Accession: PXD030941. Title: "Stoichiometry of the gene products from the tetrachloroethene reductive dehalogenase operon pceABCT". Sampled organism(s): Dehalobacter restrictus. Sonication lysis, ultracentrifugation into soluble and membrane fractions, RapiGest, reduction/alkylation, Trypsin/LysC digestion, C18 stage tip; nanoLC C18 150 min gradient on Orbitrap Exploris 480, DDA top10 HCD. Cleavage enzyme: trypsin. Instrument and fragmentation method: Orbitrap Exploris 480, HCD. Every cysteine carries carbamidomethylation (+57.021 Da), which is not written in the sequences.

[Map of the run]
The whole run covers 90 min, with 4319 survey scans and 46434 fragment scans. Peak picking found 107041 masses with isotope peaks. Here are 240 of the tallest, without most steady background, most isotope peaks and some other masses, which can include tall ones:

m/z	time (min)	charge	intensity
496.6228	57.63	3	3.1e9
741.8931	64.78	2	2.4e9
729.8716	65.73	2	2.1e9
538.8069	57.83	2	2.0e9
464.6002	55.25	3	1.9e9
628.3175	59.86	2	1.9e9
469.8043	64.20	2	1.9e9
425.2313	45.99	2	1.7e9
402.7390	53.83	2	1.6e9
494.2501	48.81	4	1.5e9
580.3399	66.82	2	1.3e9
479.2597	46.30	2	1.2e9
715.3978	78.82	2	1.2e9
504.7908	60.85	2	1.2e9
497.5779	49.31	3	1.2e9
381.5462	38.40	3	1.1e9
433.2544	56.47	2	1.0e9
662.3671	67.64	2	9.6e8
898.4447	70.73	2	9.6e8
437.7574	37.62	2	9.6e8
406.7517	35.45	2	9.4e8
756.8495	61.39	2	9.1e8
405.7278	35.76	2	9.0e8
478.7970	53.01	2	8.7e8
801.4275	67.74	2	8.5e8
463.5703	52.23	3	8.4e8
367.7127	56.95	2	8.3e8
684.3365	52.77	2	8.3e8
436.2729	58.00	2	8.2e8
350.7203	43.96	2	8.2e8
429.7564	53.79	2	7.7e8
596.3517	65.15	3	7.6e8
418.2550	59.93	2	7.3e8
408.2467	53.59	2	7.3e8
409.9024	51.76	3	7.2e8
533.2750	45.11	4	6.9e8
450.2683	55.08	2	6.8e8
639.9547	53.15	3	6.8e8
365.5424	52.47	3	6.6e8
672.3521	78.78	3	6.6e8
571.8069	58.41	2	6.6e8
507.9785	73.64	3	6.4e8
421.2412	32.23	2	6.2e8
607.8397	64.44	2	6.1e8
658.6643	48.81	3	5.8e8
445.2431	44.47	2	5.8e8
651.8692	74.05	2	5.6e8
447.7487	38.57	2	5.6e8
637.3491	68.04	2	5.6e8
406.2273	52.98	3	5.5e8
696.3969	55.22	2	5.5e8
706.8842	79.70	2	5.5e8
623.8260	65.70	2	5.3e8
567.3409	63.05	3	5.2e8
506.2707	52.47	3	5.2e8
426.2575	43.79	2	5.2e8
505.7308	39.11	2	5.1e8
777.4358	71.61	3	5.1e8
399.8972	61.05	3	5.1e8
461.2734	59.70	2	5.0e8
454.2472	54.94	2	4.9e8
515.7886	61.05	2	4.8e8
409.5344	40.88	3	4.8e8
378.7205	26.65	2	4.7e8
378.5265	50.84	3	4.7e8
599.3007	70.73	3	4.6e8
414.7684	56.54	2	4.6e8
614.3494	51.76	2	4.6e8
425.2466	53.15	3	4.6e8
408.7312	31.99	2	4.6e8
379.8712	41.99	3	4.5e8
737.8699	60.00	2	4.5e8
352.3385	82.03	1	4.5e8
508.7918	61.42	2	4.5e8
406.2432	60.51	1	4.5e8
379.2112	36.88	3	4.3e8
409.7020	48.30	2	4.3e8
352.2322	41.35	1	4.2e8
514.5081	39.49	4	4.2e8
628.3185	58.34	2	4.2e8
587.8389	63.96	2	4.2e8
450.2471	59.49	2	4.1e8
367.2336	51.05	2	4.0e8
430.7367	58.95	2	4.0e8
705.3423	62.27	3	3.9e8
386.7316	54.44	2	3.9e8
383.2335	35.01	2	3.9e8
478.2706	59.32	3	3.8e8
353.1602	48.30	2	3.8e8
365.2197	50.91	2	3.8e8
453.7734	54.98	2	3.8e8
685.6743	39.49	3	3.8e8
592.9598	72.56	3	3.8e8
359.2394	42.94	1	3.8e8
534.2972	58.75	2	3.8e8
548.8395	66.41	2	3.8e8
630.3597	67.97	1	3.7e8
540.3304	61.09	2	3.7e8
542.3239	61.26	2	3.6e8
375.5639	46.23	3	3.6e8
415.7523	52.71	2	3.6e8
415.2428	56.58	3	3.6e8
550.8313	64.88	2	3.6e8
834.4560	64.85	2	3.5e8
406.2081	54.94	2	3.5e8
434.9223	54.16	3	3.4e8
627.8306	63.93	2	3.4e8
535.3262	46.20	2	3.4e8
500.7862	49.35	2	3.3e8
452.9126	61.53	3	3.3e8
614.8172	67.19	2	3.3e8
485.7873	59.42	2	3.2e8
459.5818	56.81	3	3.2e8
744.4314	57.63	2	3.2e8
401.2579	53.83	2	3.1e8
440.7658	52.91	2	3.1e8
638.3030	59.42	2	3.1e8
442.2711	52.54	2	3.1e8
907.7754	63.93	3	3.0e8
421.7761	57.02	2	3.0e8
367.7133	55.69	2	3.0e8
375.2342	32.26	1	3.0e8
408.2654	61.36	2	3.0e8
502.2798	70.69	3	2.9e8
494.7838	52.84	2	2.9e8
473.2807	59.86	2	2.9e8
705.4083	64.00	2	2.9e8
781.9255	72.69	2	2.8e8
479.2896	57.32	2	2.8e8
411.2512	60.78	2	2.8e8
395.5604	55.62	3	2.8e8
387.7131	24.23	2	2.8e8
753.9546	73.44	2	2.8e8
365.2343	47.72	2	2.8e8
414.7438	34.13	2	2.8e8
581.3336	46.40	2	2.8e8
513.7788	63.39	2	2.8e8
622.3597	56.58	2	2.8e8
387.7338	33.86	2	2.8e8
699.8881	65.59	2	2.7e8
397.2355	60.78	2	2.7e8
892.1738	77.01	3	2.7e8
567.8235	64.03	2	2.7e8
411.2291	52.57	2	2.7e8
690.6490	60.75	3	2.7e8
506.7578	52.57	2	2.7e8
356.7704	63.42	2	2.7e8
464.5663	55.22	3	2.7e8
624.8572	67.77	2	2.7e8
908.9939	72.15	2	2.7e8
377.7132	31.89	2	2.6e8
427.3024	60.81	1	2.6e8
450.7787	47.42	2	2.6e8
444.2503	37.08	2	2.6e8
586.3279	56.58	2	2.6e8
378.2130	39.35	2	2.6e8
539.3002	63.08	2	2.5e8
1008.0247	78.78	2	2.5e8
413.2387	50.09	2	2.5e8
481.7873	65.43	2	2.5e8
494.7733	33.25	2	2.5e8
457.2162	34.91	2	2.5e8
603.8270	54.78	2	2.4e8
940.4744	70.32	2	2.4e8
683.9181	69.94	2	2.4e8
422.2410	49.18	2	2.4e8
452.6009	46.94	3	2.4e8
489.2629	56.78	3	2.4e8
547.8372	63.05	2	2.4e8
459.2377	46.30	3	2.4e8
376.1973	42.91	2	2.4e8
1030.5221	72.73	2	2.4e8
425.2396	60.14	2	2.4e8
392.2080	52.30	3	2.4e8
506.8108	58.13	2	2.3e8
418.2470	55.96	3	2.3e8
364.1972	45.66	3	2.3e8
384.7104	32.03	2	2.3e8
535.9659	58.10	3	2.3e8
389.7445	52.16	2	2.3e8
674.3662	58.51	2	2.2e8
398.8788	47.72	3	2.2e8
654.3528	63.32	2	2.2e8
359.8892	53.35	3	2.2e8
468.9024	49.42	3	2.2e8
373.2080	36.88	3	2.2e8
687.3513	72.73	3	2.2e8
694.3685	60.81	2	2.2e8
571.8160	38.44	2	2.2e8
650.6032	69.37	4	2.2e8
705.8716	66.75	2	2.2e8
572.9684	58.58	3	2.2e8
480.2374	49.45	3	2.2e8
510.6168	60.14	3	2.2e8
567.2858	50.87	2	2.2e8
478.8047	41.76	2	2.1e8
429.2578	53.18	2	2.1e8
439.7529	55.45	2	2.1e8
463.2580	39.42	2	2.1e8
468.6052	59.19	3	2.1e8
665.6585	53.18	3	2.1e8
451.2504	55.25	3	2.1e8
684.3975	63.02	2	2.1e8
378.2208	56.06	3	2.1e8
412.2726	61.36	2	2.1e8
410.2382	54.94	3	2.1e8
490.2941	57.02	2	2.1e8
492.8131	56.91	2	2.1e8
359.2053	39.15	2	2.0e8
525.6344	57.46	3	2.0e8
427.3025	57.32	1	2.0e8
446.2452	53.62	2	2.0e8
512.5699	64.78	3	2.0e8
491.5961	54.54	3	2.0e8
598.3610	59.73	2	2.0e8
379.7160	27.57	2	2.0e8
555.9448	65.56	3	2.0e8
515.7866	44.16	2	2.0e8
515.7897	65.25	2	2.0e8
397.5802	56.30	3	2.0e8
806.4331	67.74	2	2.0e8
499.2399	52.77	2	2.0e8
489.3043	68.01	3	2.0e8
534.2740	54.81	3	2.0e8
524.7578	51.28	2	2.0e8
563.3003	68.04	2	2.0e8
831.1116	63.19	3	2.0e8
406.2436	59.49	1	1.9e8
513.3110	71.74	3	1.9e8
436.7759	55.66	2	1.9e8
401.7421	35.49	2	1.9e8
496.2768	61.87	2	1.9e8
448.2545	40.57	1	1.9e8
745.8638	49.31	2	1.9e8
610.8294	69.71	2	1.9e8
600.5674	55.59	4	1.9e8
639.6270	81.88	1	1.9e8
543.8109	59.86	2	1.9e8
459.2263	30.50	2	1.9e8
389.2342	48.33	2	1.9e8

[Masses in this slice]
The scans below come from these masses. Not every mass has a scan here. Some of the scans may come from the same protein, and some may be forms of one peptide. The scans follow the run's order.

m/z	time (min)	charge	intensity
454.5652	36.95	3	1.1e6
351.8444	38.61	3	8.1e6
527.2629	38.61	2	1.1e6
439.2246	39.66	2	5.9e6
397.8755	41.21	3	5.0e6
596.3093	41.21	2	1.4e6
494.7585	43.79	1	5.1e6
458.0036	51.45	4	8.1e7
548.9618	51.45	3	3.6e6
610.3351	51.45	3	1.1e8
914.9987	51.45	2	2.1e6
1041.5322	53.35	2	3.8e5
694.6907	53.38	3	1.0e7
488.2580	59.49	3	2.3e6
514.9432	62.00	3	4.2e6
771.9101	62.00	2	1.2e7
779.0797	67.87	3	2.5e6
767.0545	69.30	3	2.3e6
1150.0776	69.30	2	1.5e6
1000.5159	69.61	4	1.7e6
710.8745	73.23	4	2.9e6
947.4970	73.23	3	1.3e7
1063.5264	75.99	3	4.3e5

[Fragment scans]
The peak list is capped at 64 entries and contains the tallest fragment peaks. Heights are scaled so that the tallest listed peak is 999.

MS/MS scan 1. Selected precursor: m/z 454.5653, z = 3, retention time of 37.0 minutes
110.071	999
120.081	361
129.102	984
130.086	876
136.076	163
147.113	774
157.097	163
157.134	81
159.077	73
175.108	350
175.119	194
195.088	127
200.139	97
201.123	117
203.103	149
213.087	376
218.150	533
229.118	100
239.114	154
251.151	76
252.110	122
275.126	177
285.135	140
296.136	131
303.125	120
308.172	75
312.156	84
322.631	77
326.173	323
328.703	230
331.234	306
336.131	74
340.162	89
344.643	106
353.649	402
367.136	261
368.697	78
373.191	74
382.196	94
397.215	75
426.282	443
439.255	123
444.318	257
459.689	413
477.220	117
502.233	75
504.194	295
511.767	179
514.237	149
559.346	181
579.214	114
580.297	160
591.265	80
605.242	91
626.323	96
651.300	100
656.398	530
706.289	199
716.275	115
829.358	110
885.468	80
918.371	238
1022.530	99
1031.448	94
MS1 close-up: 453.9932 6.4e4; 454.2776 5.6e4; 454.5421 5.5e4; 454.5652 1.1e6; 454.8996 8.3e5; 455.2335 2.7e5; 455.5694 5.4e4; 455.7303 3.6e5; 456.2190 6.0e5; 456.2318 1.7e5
Assignment: TTHHNDPDILAK, 99%
Assignments:
147.11 y1
218.15 y2
331.23 y3
444.32 y4
559.35 y5
656.40 y6
328.70 y6^2+
885.47 y8
1022.53 y9
511.77 y9^2+
580.30 y10^2+
203.10 b2
340.16 b3
477.22 b4
239.11 b4^2+
591.27 b5
296.14 b5^2+
706.29 b6
353.65 b6^2+
918.37 b8
459.69 b8^2+
1031.45 b9
129.10 y1-18
130.09 y1-17
200.14 y2-18
201.12 y2-17
344.64 b6-18^2+
175.11 a2
213.09 int(DP)
229.12 int(DI)
252.11 int(HN)
275.13 int(HH)
326.17 int(PDI)
367.14 int(HND)
439.26 int(PDIL)
504.19 int(HHND)
110.07 immonium H

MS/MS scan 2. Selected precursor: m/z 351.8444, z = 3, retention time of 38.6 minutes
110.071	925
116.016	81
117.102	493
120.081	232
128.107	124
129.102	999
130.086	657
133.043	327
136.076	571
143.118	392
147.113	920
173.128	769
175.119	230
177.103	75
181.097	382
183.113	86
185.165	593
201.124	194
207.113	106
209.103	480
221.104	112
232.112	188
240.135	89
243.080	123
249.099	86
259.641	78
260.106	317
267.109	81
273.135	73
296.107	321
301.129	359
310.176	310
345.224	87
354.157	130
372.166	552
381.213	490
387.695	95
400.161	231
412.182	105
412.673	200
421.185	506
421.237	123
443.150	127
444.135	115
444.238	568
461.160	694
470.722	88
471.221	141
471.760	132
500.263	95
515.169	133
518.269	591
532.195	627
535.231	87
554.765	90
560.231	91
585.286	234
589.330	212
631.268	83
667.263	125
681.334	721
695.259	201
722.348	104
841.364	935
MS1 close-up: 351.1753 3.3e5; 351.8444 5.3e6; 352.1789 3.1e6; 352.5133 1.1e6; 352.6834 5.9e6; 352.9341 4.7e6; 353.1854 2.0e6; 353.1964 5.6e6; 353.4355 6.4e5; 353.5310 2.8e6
Assignment: IVCYHAYK, 99%
Assignments:
147.11 y1
310.18 y2
381.21 y3
518.27 y4
259.64 y4^2+
681.33 y5
841.36 y6
421.19 y6^2+
470.72 y7^2+
129.10 y1-18
130.09 y1-17
500.26 y4-18
412.67 y6-17^2+
185.17 a2
372.17 int(YHA)
461.16 int(CYH)
532.20 int(CYHA)
535.23 int(YHAY)
560.23 int(VCYH)
110.07 immonium H
133.04 immonium C(cam)
136.08 immonium Y

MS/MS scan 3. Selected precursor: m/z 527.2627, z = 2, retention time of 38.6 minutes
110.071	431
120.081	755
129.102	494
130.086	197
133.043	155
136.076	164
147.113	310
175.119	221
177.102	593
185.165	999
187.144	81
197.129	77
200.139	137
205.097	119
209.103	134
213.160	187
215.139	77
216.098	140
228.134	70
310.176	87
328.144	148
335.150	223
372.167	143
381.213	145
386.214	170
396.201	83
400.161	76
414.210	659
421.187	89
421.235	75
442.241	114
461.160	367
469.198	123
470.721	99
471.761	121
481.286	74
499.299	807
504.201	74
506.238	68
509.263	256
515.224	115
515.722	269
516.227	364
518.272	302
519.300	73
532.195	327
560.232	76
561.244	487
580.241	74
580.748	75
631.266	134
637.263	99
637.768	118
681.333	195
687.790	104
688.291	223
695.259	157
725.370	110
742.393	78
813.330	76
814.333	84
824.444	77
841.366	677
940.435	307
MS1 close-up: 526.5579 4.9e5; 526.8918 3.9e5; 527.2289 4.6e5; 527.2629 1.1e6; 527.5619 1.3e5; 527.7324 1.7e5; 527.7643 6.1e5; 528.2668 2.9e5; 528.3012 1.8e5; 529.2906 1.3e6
The same neutral mass as scan 2, in a different charge state and at about the same time. Shared peaks include that scan's y1, y2, y3, y4, y5, y6, y6^2+ and y7^2+.
Assignment: IVCYHAYK, 99%
Assignments:
147.11 y1
310.18 y2
381.21 y3
518.27 y4
681.33 y5
841.37 y6
421.19 y6^2+
940.44 y7
470.72 y7^2+
213.16 b2
129.10 y1-18
130.09 y1-17
185.17 a2
372.17 int(YHA)
461.16 int(CYH)
532.20 int(CYHA)
560.23 int(VCYH)
110.07 immonium H
133.04 immonium C(cam)
136.08 immonium Y

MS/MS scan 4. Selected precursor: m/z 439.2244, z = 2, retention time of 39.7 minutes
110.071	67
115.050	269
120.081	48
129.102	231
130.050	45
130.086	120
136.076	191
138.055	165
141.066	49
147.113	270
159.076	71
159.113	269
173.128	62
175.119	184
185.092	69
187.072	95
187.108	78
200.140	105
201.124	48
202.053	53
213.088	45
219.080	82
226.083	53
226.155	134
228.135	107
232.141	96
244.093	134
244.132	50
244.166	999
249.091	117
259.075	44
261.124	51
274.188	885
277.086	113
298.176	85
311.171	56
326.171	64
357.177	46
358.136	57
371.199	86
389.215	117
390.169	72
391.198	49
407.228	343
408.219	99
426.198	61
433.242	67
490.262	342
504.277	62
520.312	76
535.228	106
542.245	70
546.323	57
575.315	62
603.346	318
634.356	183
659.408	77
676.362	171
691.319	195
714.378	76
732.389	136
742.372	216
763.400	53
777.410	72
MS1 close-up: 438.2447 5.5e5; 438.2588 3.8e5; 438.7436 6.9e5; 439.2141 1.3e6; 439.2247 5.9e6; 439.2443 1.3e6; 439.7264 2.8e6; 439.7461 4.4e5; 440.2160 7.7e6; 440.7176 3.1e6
Assignment: NENLM[Oxidation]IK, 80%
Assignments:
147.11 y1
407.23 y3
520.31 y4
634.36 y5
763.40 y6
244.09 b2
358.14 b3
129.10 y1-18
130.09 y1-17
226.08 b2-18
Probably co-isolated: M[Oxidation]EITDVR [z=2] - y1 175.12, y2 274.19, b2 277.09, y3 389.22, b3 390.17, y4 490.26, y5 603.35, y6 732.39

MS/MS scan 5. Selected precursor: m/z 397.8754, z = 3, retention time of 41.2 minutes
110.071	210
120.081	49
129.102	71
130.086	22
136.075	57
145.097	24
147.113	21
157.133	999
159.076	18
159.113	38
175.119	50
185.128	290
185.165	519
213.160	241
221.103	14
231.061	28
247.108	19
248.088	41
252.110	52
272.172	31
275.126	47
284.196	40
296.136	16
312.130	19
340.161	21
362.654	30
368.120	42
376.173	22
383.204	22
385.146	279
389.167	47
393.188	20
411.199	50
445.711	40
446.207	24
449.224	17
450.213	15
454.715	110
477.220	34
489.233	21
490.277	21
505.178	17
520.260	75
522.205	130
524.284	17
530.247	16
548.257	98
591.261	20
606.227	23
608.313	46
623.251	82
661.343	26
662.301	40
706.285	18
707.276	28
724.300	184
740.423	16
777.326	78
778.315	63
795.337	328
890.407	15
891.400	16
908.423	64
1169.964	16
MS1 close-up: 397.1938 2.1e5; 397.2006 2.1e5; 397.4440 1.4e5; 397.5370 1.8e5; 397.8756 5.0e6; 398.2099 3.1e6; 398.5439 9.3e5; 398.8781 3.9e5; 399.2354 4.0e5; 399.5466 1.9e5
Assignment: AIVLATTHHND, 99%
Assignments:
248.09 y2
385.15 y3
522.21 y4
623.25 y5
312.13 y5^2+
724.30 y6
362.65 y6^2+
795.34 y7
908.42 y8
454.72 y8^2+
185.13 b2
284.20 b3
231.06 y2-17
368.12 y3-17
505.18 y4-17
606.23 y5-17
706.29 y6-18
707.28 y6-17
777.33 y7-18
778.32 y7-17
389.17 y7-18^2+
890.41 y8-18
891.40 y8-17
445.71 y8-18^2+
157.13 a2
185.17 int(IV-28)
213.16 int(IV)
252.11 int(HN)
275.13 int(HH)
340.16 int(TTH)
376.17 int(THH)
411.20 int(ATTH)
477.22 int(TTHH)
110.07 immonium H

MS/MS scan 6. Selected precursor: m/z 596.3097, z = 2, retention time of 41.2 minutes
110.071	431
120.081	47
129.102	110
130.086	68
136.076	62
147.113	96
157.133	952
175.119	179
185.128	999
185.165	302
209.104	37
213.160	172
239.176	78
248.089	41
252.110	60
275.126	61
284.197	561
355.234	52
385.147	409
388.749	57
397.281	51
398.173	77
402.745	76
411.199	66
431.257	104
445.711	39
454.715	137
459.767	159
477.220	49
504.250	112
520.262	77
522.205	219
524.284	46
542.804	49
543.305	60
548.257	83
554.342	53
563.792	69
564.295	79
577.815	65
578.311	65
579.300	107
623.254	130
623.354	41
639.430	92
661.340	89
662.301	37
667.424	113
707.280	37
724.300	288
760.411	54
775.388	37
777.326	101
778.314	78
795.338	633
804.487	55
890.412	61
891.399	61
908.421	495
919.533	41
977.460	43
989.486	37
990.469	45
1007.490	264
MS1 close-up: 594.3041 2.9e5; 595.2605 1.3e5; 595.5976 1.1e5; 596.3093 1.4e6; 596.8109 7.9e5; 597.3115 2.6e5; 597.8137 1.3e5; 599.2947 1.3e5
Same neutral mass as scan 5, at another charge and at about the same time. Recurring here: that scan's y2, y3, y4, y5, y6, y7, y8 and y8^2+.
Assignment: AIVLATTHHND, 99%
Assignments:
248.09 y2
385.15 y3
522.21 y4
623.25 y5
724.30 y6
795.34 y7
398.17 y7^2+
908.42 y8
454.72 y8^2+
1007.49 y9
504.25 y9^2+
185.13 b2
284.20 b3
397.28 b4
707.28 y6-17
777.33 y7-18
778.31 y7-17
890.41 y8-18
891.40 y8-17
445.71 y8-18^2+
989.49 y9-18
990.47 y9-17
157.13 a2
185.17 int(IV-28)
213.16 int(IV)
252.11 int(HN)
275.13 int(HH)
411.20 int(ATTH)
477.22 int(TTHH)
110.07 immonium H

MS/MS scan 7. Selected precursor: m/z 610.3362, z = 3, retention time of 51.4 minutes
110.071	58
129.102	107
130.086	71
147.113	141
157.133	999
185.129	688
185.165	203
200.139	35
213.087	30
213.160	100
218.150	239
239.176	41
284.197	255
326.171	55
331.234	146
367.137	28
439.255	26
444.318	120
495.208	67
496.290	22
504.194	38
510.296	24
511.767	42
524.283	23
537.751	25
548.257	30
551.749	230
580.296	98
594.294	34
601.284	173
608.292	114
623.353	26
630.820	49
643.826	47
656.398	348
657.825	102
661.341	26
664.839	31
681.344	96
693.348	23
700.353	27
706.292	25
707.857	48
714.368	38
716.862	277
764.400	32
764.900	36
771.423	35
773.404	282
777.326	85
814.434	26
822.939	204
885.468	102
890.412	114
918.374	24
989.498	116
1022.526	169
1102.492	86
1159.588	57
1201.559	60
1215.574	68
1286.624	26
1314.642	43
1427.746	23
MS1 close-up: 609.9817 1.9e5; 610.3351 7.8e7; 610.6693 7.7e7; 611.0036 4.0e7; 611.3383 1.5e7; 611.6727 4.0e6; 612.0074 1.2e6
Against scan 1, this peptide measures about 467.31 Da heavier. Recurring here: scan 1's y2, y3, y4, y6, y8, y9, y9^2+ and y10^2+. Moved by the same mass, divided by the ion's charge: that scan's b8^2+ to 693.35 (b13^2+ here).
Assignment: AIVLATTHHNDPDILAK, 99%
Assignments:
147.11 y1
218.15 y2
331.23 y3
444.32 y4
656.40 y6
771.42 y7
885.47 y8
1022.53 y9
511.77 y9^2+
1159.59 y10
580.30 y10^2+
630.82 y11^2+
681.34 y12^2+
716.86 y13^2+
773.40 y14^2+
822.94 y15^2+
185.13 b2
284.20 b3
693.35 b13^2+
129.10 y1-18
130.09 y1-17
200.14 y2-18
707.86 y13-18^2+
764.40 y14-18^2+
157.13 a2
185.17 int(IV-28)
213.09 int(DP)
213.16 int(IV)
326.17 int(PDI)
367.14 int(HND)
439.26 int(PDIL)
504.19 int(HHND)
110.07 immonium H
764.90 y14-18^2+ iso1

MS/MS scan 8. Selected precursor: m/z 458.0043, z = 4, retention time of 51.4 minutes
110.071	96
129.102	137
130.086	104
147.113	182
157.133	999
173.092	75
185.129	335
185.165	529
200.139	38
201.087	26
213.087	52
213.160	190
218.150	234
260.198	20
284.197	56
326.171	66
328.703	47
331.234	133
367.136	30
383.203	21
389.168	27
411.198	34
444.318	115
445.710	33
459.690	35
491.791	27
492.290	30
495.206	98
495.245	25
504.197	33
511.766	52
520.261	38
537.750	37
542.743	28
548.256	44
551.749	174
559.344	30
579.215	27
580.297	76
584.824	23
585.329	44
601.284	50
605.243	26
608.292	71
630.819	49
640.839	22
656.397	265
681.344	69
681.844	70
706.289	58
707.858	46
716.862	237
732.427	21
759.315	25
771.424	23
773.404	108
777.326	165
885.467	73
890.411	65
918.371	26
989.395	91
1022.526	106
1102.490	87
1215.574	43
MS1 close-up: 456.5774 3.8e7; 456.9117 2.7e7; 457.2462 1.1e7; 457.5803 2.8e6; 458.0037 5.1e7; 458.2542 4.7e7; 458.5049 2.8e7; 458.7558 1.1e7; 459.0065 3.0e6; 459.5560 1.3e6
The same neutral mass as scan 7, at another charge and at about the same time. The peaks in common include that scan's y8, y9, y9^2+, y10^2+, y11^2+, y12^2+, y13^2+ and y14^2+.
Assignment: AIVLATTHHNDPDILAK, 99%
Assignments:
147.11 y1
218.15 y2
331.23 y3
444.32 y4
559.34 y5
656.40 y6
328.70 y6^2+
771.42 y7
885.47 y8
1022.53 y9
511.77 y9^2+
580.30 y10^2+
630.82 y11^2+
681.34 y12^2+
716.86 y13^2+
773.40 y14^2+
185.13 b2
284.20 b3
129.10 y1-18
130.09 y1-17
200.14 y2-18
707.86 y13-18^2+
157.13 a2
173.09 int(AT)
185.17 int(IV-28)
213.09 int(DP)
213.16 int(IV)
326.17 int(PDI)
367.14 int(HND)
389.17 int(HHN)
411.20 int(ATTH)
504.20 int(HHND)
110.07 immonium H
681.84 y12^2+ iso1

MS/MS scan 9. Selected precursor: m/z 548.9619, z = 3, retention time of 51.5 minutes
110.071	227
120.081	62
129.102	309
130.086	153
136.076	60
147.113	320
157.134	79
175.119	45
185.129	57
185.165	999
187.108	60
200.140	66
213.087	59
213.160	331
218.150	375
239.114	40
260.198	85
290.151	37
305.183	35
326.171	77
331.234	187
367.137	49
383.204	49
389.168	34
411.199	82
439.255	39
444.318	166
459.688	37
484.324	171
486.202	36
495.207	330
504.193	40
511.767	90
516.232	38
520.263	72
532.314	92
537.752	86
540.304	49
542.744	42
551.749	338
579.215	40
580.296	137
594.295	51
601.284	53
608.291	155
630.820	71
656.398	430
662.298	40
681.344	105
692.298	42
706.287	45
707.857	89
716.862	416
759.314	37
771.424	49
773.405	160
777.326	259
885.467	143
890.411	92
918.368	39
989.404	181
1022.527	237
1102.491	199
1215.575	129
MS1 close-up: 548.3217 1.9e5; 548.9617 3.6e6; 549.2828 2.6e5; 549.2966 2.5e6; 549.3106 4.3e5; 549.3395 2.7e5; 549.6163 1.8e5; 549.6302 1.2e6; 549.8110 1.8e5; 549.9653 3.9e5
Against scan 7, the neutral mass is about 184.12 Da lighter. The two peak together, so the shorter may have broken off the longer in the ion source. The peaks in common include that scan's y8, y9, y9^2+, y10^2+, y11^2+, y12^2+, y13^2+ and y14^2+. Shifted by that mass, divided by the ion's charge: scan 7's b13^2+ to 601.28 (b11^2+ here).
Assignment: VLATTHHNDPDILAK, 99%
Assignments:
147.11 y1
218.15 y2
331.23 y3
444.32 y4
656.40 y6
771.42 y7
885.47 y8
1022.53 y9
511.77 y9^2+
580.30 y10^2+
630.82 y11^2+
681.34 y12^2+
716.86 y13^2+
773.41 y14^2+
213.16 b2
601.28 b11^2+
129.10 y1-18
130.09 y1-17
200.14 y2-18
707.86 y13-18^2+
185.17 a2
157.13 int(LA-28)
185.13 int(LA)
213.09 int(DP)
239.11 int(TH)
326.17 int(PDI)
367.14 int(HND)
389.17 int(HHN)
411.20 int(ATTH)
439.26 int(PDIL)
504.19 int(HHND)
110.07 immonium H

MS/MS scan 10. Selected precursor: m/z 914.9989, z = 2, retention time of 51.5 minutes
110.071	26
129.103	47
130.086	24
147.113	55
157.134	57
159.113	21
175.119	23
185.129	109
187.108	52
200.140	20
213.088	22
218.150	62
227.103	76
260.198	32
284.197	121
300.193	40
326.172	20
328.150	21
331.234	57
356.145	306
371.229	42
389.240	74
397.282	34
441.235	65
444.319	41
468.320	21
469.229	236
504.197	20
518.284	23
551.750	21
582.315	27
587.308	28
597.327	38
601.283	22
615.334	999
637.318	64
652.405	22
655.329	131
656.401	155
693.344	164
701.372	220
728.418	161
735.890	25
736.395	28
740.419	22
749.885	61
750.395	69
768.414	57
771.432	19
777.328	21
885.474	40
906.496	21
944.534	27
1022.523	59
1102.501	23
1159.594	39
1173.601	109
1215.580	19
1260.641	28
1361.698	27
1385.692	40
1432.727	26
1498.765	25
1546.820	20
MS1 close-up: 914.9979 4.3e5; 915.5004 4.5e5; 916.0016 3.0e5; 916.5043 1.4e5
Same neutral mass as scan 7, in a different charge state and at about the same time. Recurring here: that scan's y2, y3, y4, y6, y7, y8, y9 and y10.
Assignment: AIVLATTHHNDPDILAK, 99%
Assignments:
147.11 y1
218.15 y2
331.23 y3
444.32 y4
656.40 y6
771.43 y7
885.47 y8
1022.52 y9
1159.59 y10
1260.64 y11
1361.70 y12
1432.73 y13
185.13 b2
284.20 b3
397.28 b4
468.32 b5
944.53 b9
1173.60 b11
587.31 b11^2+
1385.69 b13
693.34 b13^2+
1498.77 b14
749.89 b14^2+
129.10 y1-18
130.09 y1-17
200.14 y2-18
652.41 b7-18
157.13 a2
906.50 precursor-17^2+
326.17 int(PDI)
504.20 int(HHND)
110.07 immonium H

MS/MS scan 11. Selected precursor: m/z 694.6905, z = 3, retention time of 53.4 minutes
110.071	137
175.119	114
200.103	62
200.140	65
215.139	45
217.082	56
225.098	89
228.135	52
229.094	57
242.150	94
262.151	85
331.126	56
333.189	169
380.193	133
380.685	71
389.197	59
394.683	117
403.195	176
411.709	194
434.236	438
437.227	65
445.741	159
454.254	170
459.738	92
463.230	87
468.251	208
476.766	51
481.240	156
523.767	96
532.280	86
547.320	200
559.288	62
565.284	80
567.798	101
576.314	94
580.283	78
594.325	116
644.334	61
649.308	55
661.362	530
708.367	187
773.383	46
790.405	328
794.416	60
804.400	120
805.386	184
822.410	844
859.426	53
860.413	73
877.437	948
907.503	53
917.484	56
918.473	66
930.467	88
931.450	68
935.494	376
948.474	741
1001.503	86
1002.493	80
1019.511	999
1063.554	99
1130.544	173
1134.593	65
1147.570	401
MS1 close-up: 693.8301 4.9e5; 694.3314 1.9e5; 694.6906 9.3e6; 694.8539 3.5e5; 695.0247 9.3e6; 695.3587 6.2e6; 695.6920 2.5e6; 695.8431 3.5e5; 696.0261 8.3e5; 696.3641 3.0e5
Assignment: LEHTINNLQAASENLTASR, 99%
Assignments:
175.12 y1
262.15 y2
333.19 y3
434.24 y4
547.32 y5
661.36 y6
790.41 y7
877.44 y8
948.47 y9
1019.51 y10
1147.57 y11
380.19 b3
481.24 b4
594.33 b5
708.37 b6
822.41 b7
411.71 b7^2+
935.49 b8
468.25 b8^2+
1063.55 b9
532.28 b9^2+
1134.59 b10
567.80 b10^2+
644.33 y6-17
773.38 y7-17
859.43 y8-18
860.41 y8-17
930.47 y9-18
931.45 y9-17
1001.50 y10-18
1002.49 y10-17
1130.54 y11-17
565.28 y11-18^2+
463.23 b4-18
576.31 b5-18
804.40 b7-18
805.39 b7-17
403.20 b7-17^2+
917.48 b8-18
918.47 b8-17
459.74 b8-17^2+
523.77 b9-17^2+
559.29 b10-17^2+
215.14 a2
794.42 a7
907.50 a8
200.10 int(QA)
200.14 int(IN-28)
217.08 int(SE)
228.14 int(IN)
229.09 int(NN)
242.15 int(LQ)
331.13 int(SEN)
110.07 immonium H

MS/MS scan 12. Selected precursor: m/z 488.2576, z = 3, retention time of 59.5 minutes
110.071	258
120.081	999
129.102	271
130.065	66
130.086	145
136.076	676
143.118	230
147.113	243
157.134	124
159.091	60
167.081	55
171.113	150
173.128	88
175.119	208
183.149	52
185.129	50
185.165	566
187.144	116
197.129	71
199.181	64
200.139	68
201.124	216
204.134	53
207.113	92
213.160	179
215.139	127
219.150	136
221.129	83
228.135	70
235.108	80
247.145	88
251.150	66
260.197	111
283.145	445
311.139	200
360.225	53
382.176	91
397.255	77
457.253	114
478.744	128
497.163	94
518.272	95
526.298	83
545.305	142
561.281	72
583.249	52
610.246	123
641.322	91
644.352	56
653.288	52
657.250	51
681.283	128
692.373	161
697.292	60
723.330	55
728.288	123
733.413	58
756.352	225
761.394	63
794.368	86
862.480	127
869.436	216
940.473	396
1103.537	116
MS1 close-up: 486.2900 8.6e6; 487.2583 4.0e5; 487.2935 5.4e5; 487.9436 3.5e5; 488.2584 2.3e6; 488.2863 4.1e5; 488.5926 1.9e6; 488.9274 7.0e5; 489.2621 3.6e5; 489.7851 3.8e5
Assignment: IVFYALDDEHIK, 99%
Assignments:
147.11 y1
260.20 y2
397.26 y3
526.30 y4
641.32 y5
756.35 y6
869.44 y7
940.47 y8
1103.54 y9
213.16 b2
360.23 b3
129.10 y1-18
130.09 y1-17
185.17 a2
157.13 int(AL-28)
185.13 int(AL)
207.11 int(YA-28)
219.15 int(VF-28)
235.11 int(YA)
247.15 int(VF)
251.15 int(HI)
283.15 int(FY-28)
311.14 int(FY)
382.18 int(FYA)
497.16 int(DDEH)
110.07 immonium H
120.08 immonium F
136.08 immonium Y

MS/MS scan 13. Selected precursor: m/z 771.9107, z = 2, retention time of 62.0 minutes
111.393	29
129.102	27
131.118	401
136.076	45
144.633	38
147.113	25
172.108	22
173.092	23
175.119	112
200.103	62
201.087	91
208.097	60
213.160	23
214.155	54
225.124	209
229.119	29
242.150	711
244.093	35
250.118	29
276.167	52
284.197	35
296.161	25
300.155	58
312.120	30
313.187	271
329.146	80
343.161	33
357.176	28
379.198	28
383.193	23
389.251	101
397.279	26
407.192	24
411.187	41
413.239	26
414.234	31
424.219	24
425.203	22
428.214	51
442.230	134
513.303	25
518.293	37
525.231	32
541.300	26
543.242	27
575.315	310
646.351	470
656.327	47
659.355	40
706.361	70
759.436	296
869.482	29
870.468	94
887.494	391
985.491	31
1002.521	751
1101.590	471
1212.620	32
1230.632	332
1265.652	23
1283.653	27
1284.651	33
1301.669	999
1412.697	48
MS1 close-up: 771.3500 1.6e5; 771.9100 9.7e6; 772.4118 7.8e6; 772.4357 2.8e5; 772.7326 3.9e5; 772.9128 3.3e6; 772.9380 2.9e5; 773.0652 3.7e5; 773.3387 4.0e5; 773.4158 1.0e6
Assignment: LQAEVDQLAGELTR, 99%
Assignments:
175.12 y1
276.17 y2
389.25 y3
518.29 y4
575.32 y5
646.35 y6
759.44 y7
887.49 y8
1002.52 y9
1101.59 y10
1230.63 y11
1301.67 y12
242.15 b2
313.19 b3
442.23 b4
541.30 b5
656.33 b6
869.48 y8-18
870.47 y8-17
985.49 y9-17
1212.62 y11-18
1283.65 y12-18
1284.65 y12-17
1412.70 y13-17
706.36 y13-18^2+
225.12 b2-17
296.16 b3-17
424.22 b4-18
425.20 b4-17
214.16 a2
414.23 a4
513.30 a5
172.11 int(QA-28)
173.09 int(AE-28)
200.10 int(QA)
201.09 int(AE)
229.12 int(EV)
244.09 int(DQ)
300.16 int(AEV)
329.15 int(QAE)
343.16 int(VDQ)
357.18 int(DQL)
428.21 int(QAEV)

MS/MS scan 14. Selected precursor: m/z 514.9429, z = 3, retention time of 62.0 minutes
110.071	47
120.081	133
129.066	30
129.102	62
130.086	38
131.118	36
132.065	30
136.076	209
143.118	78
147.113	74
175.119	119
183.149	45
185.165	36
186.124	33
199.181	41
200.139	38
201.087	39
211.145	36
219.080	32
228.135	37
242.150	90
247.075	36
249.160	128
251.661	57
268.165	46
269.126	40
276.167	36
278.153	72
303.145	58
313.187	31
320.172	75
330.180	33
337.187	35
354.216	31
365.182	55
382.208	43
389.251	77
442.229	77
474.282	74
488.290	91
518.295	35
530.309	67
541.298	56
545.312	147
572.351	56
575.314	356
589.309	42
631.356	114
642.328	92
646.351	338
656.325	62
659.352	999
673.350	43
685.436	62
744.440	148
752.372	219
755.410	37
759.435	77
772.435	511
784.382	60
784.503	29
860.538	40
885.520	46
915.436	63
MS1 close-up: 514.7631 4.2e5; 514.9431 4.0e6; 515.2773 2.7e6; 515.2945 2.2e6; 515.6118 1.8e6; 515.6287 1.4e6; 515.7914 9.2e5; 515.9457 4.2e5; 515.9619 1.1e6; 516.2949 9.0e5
Same neutral mass as scan 13, in a different charge state and at about the same time. Recurring here: scan 13's b6, y1, y2, y3, y4, y5, y6 and y7.
Assignment: LQAEVDQLAGELTR, 99%
Assignments:
175.12 y1
276.17 y2
389.25 y3
518.30 y4
575.31 y5
646.35 y6
759.44 y7
242.15 b2
313.19 b3
442.23 b4
541.30 b5
656.33 b6
784.38 b7
186.12 y3-18^2+
642.33 y12-18^2+
Probably co-isolated: YRPLEIINGPLMK [z=3] - y1 147.11, y2 278.15, b2 320.17, y4 488.29, b4 530.31, y5 545.31, b5 659.35, b6 772.44, b7 885.52

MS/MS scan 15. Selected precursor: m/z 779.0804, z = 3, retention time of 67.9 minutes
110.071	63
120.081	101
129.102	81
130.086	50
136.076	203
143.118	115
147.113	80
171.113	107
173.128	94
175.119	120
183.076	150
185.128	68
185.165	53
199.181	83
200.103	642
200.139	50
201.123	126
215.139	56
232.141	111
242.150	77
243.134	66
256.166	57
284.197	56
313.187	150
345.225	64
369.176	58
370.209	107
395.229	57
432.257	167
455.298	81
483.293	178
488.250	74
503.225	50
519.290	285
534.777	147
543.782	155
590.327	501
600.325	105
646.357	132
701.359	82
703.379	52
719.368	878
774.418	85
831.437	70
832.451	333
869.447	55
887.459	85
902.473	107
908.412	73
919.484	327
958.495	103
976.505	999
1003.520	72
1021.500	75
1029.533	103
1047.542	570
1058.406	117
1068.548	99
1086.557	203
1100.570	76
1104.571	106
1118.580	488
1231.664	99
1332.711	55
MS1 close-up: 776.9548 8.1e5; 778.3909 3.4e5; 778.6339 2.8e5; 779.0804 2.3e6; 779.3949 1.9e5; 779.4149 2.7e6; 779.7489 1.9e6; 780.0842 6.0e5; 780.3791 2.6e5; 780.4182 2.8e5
Assignment: AQLGLYGAGATTLAAGSIEASSLGR, 99%
Assignments:
175.12 y1
232.14 y2
345.23 y3
432.26 y4
519.29 y5
590.33 y6
719.37 y7
832.45 y8
919.48 y9
976.51 y10
1047.54 y11
1118.58 y12
1231.66 y13
1332.71 y14
200.10 b2
313.19 b3
370.21 b4
483.29 b5
646.36 b6
703.38 b7
774.42 b8
831.44 b9
902.47 b10
1003.52 b11
1104.57 b12
701.36 y7-18
958.50 y10-18
1029.53 y11-18
1100.57 y12-18
183.08 b2-17
1086.56 b12-18
455.30 a5
143.12 int(LG-28)
171.11 int(LG)
173.13 int(SI-28)
185.13 int(LA)
201.12 int(SI)
215.14 int(TL)
242.15 int(QL)
243.13 int(IE)
256.17 int(LAA)
284.20 int(LGL)
136.08 immonium Y

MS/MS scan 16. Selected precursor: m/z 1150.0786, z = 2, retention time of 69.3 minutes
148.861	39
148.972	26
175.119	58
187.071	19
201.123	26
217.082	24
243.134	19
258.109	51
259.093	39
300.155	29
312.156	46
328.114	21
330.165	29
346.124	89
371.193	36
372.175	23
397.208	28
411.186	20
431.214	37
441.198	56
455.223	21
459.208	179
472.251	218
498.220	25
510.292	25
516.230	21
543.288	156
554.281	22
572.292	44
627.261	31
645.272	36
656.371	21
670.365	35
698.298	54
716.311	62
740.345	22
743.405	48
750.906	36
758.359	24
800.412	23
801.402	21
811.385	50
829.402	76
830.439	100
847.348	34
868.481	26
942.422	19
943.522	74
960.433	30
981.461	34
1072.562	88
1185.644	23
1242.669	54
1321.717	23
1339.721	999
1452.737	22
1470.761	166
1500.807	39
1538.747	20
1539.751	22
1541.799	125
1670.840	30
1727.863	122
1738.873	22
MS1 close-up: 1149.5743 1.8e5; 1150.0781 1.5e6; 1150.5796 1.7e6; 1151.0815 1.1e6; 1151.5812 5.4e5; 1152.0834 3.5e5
Assignment: LSEEIGEAMPGLEISSIAPAER, 99%
Assignments:
175.12 y1
472.25 y4
543.29 y5
656.37 y6
743.41 y7
830.44 y8
943.52 y9
1072.56 y10
1185.64 y11
1242.67 y12
1339.72 y13
670.37 y13^2+
1470.76 y14
1541.80 y15
1670.84 y16
1727.86 y17
201.12 b2
330.17 b3
459.21 b4
572.29 b5
758.36 b7
960.43 b9
455.22 y4-17
1321.72 y13-18
312.16 b3-18
441.20 b4-18
554.28 b5-18
740.35 b7-18
811.39 b8-18
942.42 b9-18
1538.75 b15-18
431.21 a4
187.07 int(GE)
217.08 int(SE)
243.13 int(EI)
258.11 int(GEA)
259.09 int(EE)
300.16 int(EIG)
328.11 int(SEE-18)
346.12 int(SEE)
371.19 int(IGEA)
372.18 int(EEI)
397.21 int(PGLE)
510.29 int(PGLEI)
1539.75 b15-18 iso1

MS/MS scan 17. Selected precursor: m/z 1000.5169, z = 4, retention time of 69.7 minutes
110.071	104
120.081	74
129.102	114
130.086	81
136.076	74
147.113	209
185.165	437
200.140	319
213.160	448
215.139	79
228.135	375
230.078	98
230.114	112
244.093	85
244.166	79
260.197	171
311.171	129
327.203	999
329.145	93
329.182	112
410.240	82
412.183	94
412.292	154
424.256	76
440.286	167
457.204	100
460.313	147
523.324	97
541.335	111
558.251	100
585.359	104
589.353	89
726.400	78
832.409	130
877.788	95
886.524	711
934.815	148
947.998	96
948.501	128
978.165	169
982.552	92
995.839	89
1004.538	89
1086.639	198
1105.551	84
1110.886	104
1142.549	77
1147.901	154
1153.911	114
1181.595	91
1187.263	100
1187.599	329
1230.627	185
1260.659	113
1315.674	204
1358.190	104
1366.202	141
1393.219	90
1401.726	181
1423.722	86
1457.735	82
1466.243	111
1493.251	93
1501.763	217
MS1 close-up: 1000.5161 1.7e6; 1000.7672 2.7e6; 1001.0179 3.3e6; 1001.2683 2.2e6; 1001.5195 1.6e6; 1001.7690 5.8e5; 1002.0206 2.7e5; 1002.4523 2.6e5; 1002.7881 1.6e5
Assignment: VLNLTQDNVAEATGLSNNHISNIENNHSIPSIESLLK, 99%
Assignments:
147.11 y1
260.20 y2
460.31 y4
589.35 y5
886.52 y8
1086.64 y10
726.40 y13^2+
948.00 y17^2+
1004.54 y18^2+
1230.63 y22^2+
1315.67 y24^2+
1366.20 y25^2+
1401.73 y26^2+
934.82 y26^3+
1466.24 y27^2+
1501.76 y28^2+
1110.89 y31^3+
1187.26 y33^3+
213.16 b2
327.20 b3
440.29 b4
541.34 b5
129.10 y1-18
130.09 y1-17
1393.22 y26-17^2+
1457.74 y27-17^2+
1493.25 y28-17^2+
523.32 b5-18
185.17 a2
412.29 a4
200.14 int(LN-28)
215.14 int(LT)
228.14 int(LN)
230.08 int(DN)
230.11 int(TQ)
244.09 int(QD)
311.17 int(NLT-18)
329.15 int(DNV)
329.18 int(NLT)
457.20 int(QDNV)
110.07 immonium H
948.50 y17^2+ iso1
1187.60 y33^3+ iso1

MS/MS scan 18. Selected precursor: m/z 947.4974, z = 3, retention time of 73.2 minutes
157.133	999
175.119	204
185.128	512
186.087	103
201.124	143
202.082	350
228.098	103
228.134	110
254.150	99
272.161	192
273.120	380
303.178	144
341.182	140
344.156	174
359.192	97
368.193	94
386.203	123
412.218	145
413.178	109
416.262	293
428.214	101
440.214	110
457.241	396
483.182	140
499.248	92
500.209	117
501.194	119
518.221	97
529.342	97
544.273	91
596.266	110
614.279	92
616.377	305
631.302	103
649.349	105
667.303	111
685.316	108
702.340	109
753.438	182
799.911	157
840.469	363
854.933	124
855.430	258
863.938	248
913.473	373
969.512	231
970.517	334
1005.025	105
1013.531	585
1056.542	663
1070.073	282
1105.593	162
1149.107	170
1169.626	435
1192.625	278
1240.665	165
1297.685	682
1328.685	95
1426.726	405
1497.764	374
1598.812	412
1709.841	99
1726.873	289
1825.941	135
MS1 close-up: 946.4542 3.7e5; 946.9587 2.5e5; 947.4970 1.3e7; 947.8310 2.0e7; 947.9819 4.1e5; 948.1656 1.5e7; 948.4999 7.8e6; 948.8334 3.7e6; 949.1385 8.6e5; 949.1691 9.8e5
Assignment: AISNASSAISLVQTAEGALSESHSILQR, 99%
Assignments:
175.12 y1
303.18 y2
416.26 y3
529.34 y4
616.38 y5
753.44 y6
840.47 y7
969.51 y8
1056.54 y9
1169.63 y10
1240.67 y11
1297.69 y12
649.35 y12^2+
1426.73 y13
1497.76 y14
1598.81 y15
799.91 y15^2+
1726.87 y16
863.94 y16^2+
1825.94 y17
913.47 y17^2+
1013.53 y19^2+
1070.07 y20^2+
1105.59 y21^2+
1149.11 y22^2+
1192.63 y23^2+
1328.69 y26^2+
185.13 b2
272.16 b3
386.20 b4
457.24 b5
544.27 b6
631.30 b7
702.34 b8
1709.84 y16-17
854.93 y16-18^2+
855.43 y16-17^2+
1005.03 y19-17^2+
254.15 b3-18
368.19 b4-18
440.21 b5-17
614.28 b7-17
685.32 b8-17
157.13 a2
186.09 int(NA)
201.12 int(IS)
202.08 int(SN)
228.13 int(VQ)
273.12 int(SNA)
359.19 int(SSAI)

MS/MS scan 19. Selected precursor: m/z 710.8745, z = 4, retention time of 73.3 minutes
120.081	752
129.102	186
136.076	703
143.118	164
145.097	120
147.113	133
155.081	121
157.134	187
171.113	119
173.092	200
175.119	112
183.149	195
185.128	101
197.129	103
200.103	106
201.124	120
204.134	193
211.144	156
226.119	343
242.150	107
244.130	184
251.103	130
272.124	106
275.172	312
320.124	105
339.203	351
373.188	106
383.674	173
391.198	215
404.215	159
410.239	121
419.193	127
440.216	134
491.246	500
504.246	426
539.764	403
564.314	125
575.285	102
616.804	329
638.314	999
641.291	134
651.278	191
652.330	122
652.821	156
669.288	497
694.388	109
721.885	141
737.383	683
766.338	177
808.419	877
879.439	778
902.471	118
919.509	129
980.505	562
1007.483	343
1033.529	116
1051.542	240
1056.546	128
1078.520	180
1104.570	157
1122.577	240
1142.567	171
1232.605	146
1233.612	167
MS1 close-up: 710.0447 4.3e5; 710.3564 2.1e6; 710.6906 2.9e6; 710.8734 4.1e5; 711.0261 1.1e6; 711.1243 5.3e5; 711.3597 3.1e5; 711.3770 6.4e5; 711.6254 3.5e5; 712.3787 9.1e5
Same neutral mass as scan 18, at another charge and at about the same time. The peaks in common include that scan's b2, y1 and y9.
Assignment: AISNASSAISLVQTAEGALSESHSILQR, 60%
Assignments:
175.12 y1
1056.55 y9
185.13 b2
902.47 b10
440.22 b5-17
157.13 a2

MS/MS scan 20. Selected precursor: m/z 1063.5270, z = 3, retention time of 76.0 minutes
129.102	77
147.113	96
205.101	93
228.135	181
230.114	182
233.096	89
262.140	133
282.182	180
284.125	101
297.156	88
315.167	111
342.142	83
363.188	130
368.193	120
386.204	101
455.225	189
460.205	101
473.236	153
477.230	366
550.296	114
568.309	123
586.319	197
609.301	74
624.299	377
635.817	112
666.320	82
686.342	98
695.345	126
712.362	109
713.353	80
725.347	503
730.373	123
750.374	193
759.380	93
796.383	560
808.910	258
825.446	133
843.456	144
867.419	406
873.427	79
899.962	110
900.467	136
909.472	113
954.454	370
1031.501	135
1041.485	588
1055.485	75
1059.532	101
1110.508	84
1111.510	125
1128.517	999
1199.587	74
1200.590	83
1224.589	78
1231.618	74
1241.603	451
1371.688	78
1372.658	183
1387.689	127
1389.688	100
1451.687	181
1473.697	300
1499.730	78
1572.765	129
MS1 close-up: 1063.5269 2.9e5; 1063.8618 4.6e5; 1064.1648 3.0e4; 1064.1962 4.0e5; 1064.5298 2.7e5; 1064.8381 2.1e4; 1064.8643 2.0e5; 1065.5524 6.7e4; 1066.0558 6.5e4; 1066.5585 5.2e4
Assignment: INSASLGSLTDGTATQVVTMLSSSAATFNTDK, 99%
Assignments:
147.11 y1
262.14 y2
363.19 y3
477.23 y4
624.30 y5
725.35 y6
796.38 y7
867.42 y8
954.45 y9
1041.49 y10
1128.52 y11
1241.60 y12
1473.70 y14
1572.77 y15
228.14 b2
315.17 b3
386.20 b4
473.24 b5
586.32 b6
730.37 b8
843.46 b9
1059.53 b11
1389.69 b15
129.10 y1-18
460.21 y4-17
230.11 y4-18^2+
1110.51 y11-18
297.16 b3-18
368.19 b4-18
455.23 b5-18
568.31 b6-18
712.36 b8-18
713.35 b8-17
825.45 b9-18
1199.59 b13-18
1371.69 b15-18
1499.73 b16-18
205.10 int(TM-28)
233.10 int(TM)
1200.59 b13-18 iso1

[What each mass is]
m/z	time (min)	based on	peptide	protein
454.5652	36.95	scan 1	TTHHNDPDILAK	pdxS
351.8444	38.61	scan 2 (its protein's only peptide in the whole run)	IVCYHAYK	rpmI (rests on one peptide)
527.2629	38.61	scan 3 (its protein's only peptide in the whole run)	IVCYHAYK	rpmI (rests on one peptide)
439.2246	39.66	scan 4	NENLM[Oxidation]IK (uncertain)	Flagellin (A0A857DKK6), if the peptide is right
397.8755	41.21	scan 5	AIVLATTHHND	pdxS
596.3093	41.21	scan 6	AIVLATTHHND	pdxS
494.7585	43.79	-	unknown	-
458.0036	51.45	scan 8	AIVLATTHHNDPDILAK	pdxS
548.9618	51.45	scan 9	VLATTHHNDPDILAK	pdxS
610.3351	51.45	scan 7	AIVLATTHHNDPDILAK	pdxS
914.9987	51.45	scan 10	AIVLATTHHNDPDILAK	pdxS
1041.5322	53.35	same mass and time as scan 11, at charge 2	LEHTINNLQAASENLTASR	Flagellin (A0A857DKK6)
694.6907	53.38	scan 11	LEHTINNLQAASENLTASR	Flagellin (A0A857DKK6)
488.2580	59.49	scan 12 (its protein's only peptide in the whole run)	IVFYALDDEHIK	Metalloregulator ArsR/SmtB family transcription factor (A0A857DM52) (rests on one peptide)
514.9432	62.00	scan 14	LQAEVDQLAGELTR	Flagellin (A0A857DKK6)
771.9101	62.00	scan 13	LQAEVDQLAGELTR	Flagellin (A0A857DKK6)
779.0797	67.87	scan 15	AQLGLYGAGATTLAAGSIEASSLGR	Flagellin (A0A857DKK6)
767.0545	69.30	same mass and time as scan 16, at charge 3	LSEEIGEAMPGLEISSIAPAER	pdxS
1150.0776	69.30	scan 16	LSEEIGEAMPGLEISSIAPAER	pdxS
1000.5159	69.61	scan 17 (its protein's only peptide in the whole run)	VLNLTQDNVAEATGLSNNHISNIENNHSIPSIESLLK	Helix-turn-helix domain-containing protein (A0A857DE41) (rests on one peptide)
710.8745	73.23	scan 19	AISNASSAISLVQTAEGALSESHSILQR (uncertain)	Flagellin (A0A857DKK6), if the peptide is right
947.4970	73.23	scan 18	AISNASSAISLVQTAEGALSESHSILQR	Flagellin (A0A857DKK6)
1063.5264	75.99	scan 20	INSASLGSLTDGTATQVVTMLSSSAATFNTDK	Flagellin (A0A857DKK6)

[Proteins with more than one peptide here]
- Scans 1, 5, 6, 7, 8, 9, 10 and 16: 5 peptides of Pyridoxal 5'-phosphate synthase subunit PdxS (pdxS, A0A857DED0). These scans cover residues 250-288 of its 294 residues.
- Scans 11, 13, 14, 15, 18 and 20: 5 peptides of Flagellin (GQ588_11685, A0A857DKK6). These scans cover residues 62-89, 110-123, 173-197, 344-375 and 423-441 of its 485 residues. Scans 4 and 19 may belong here too.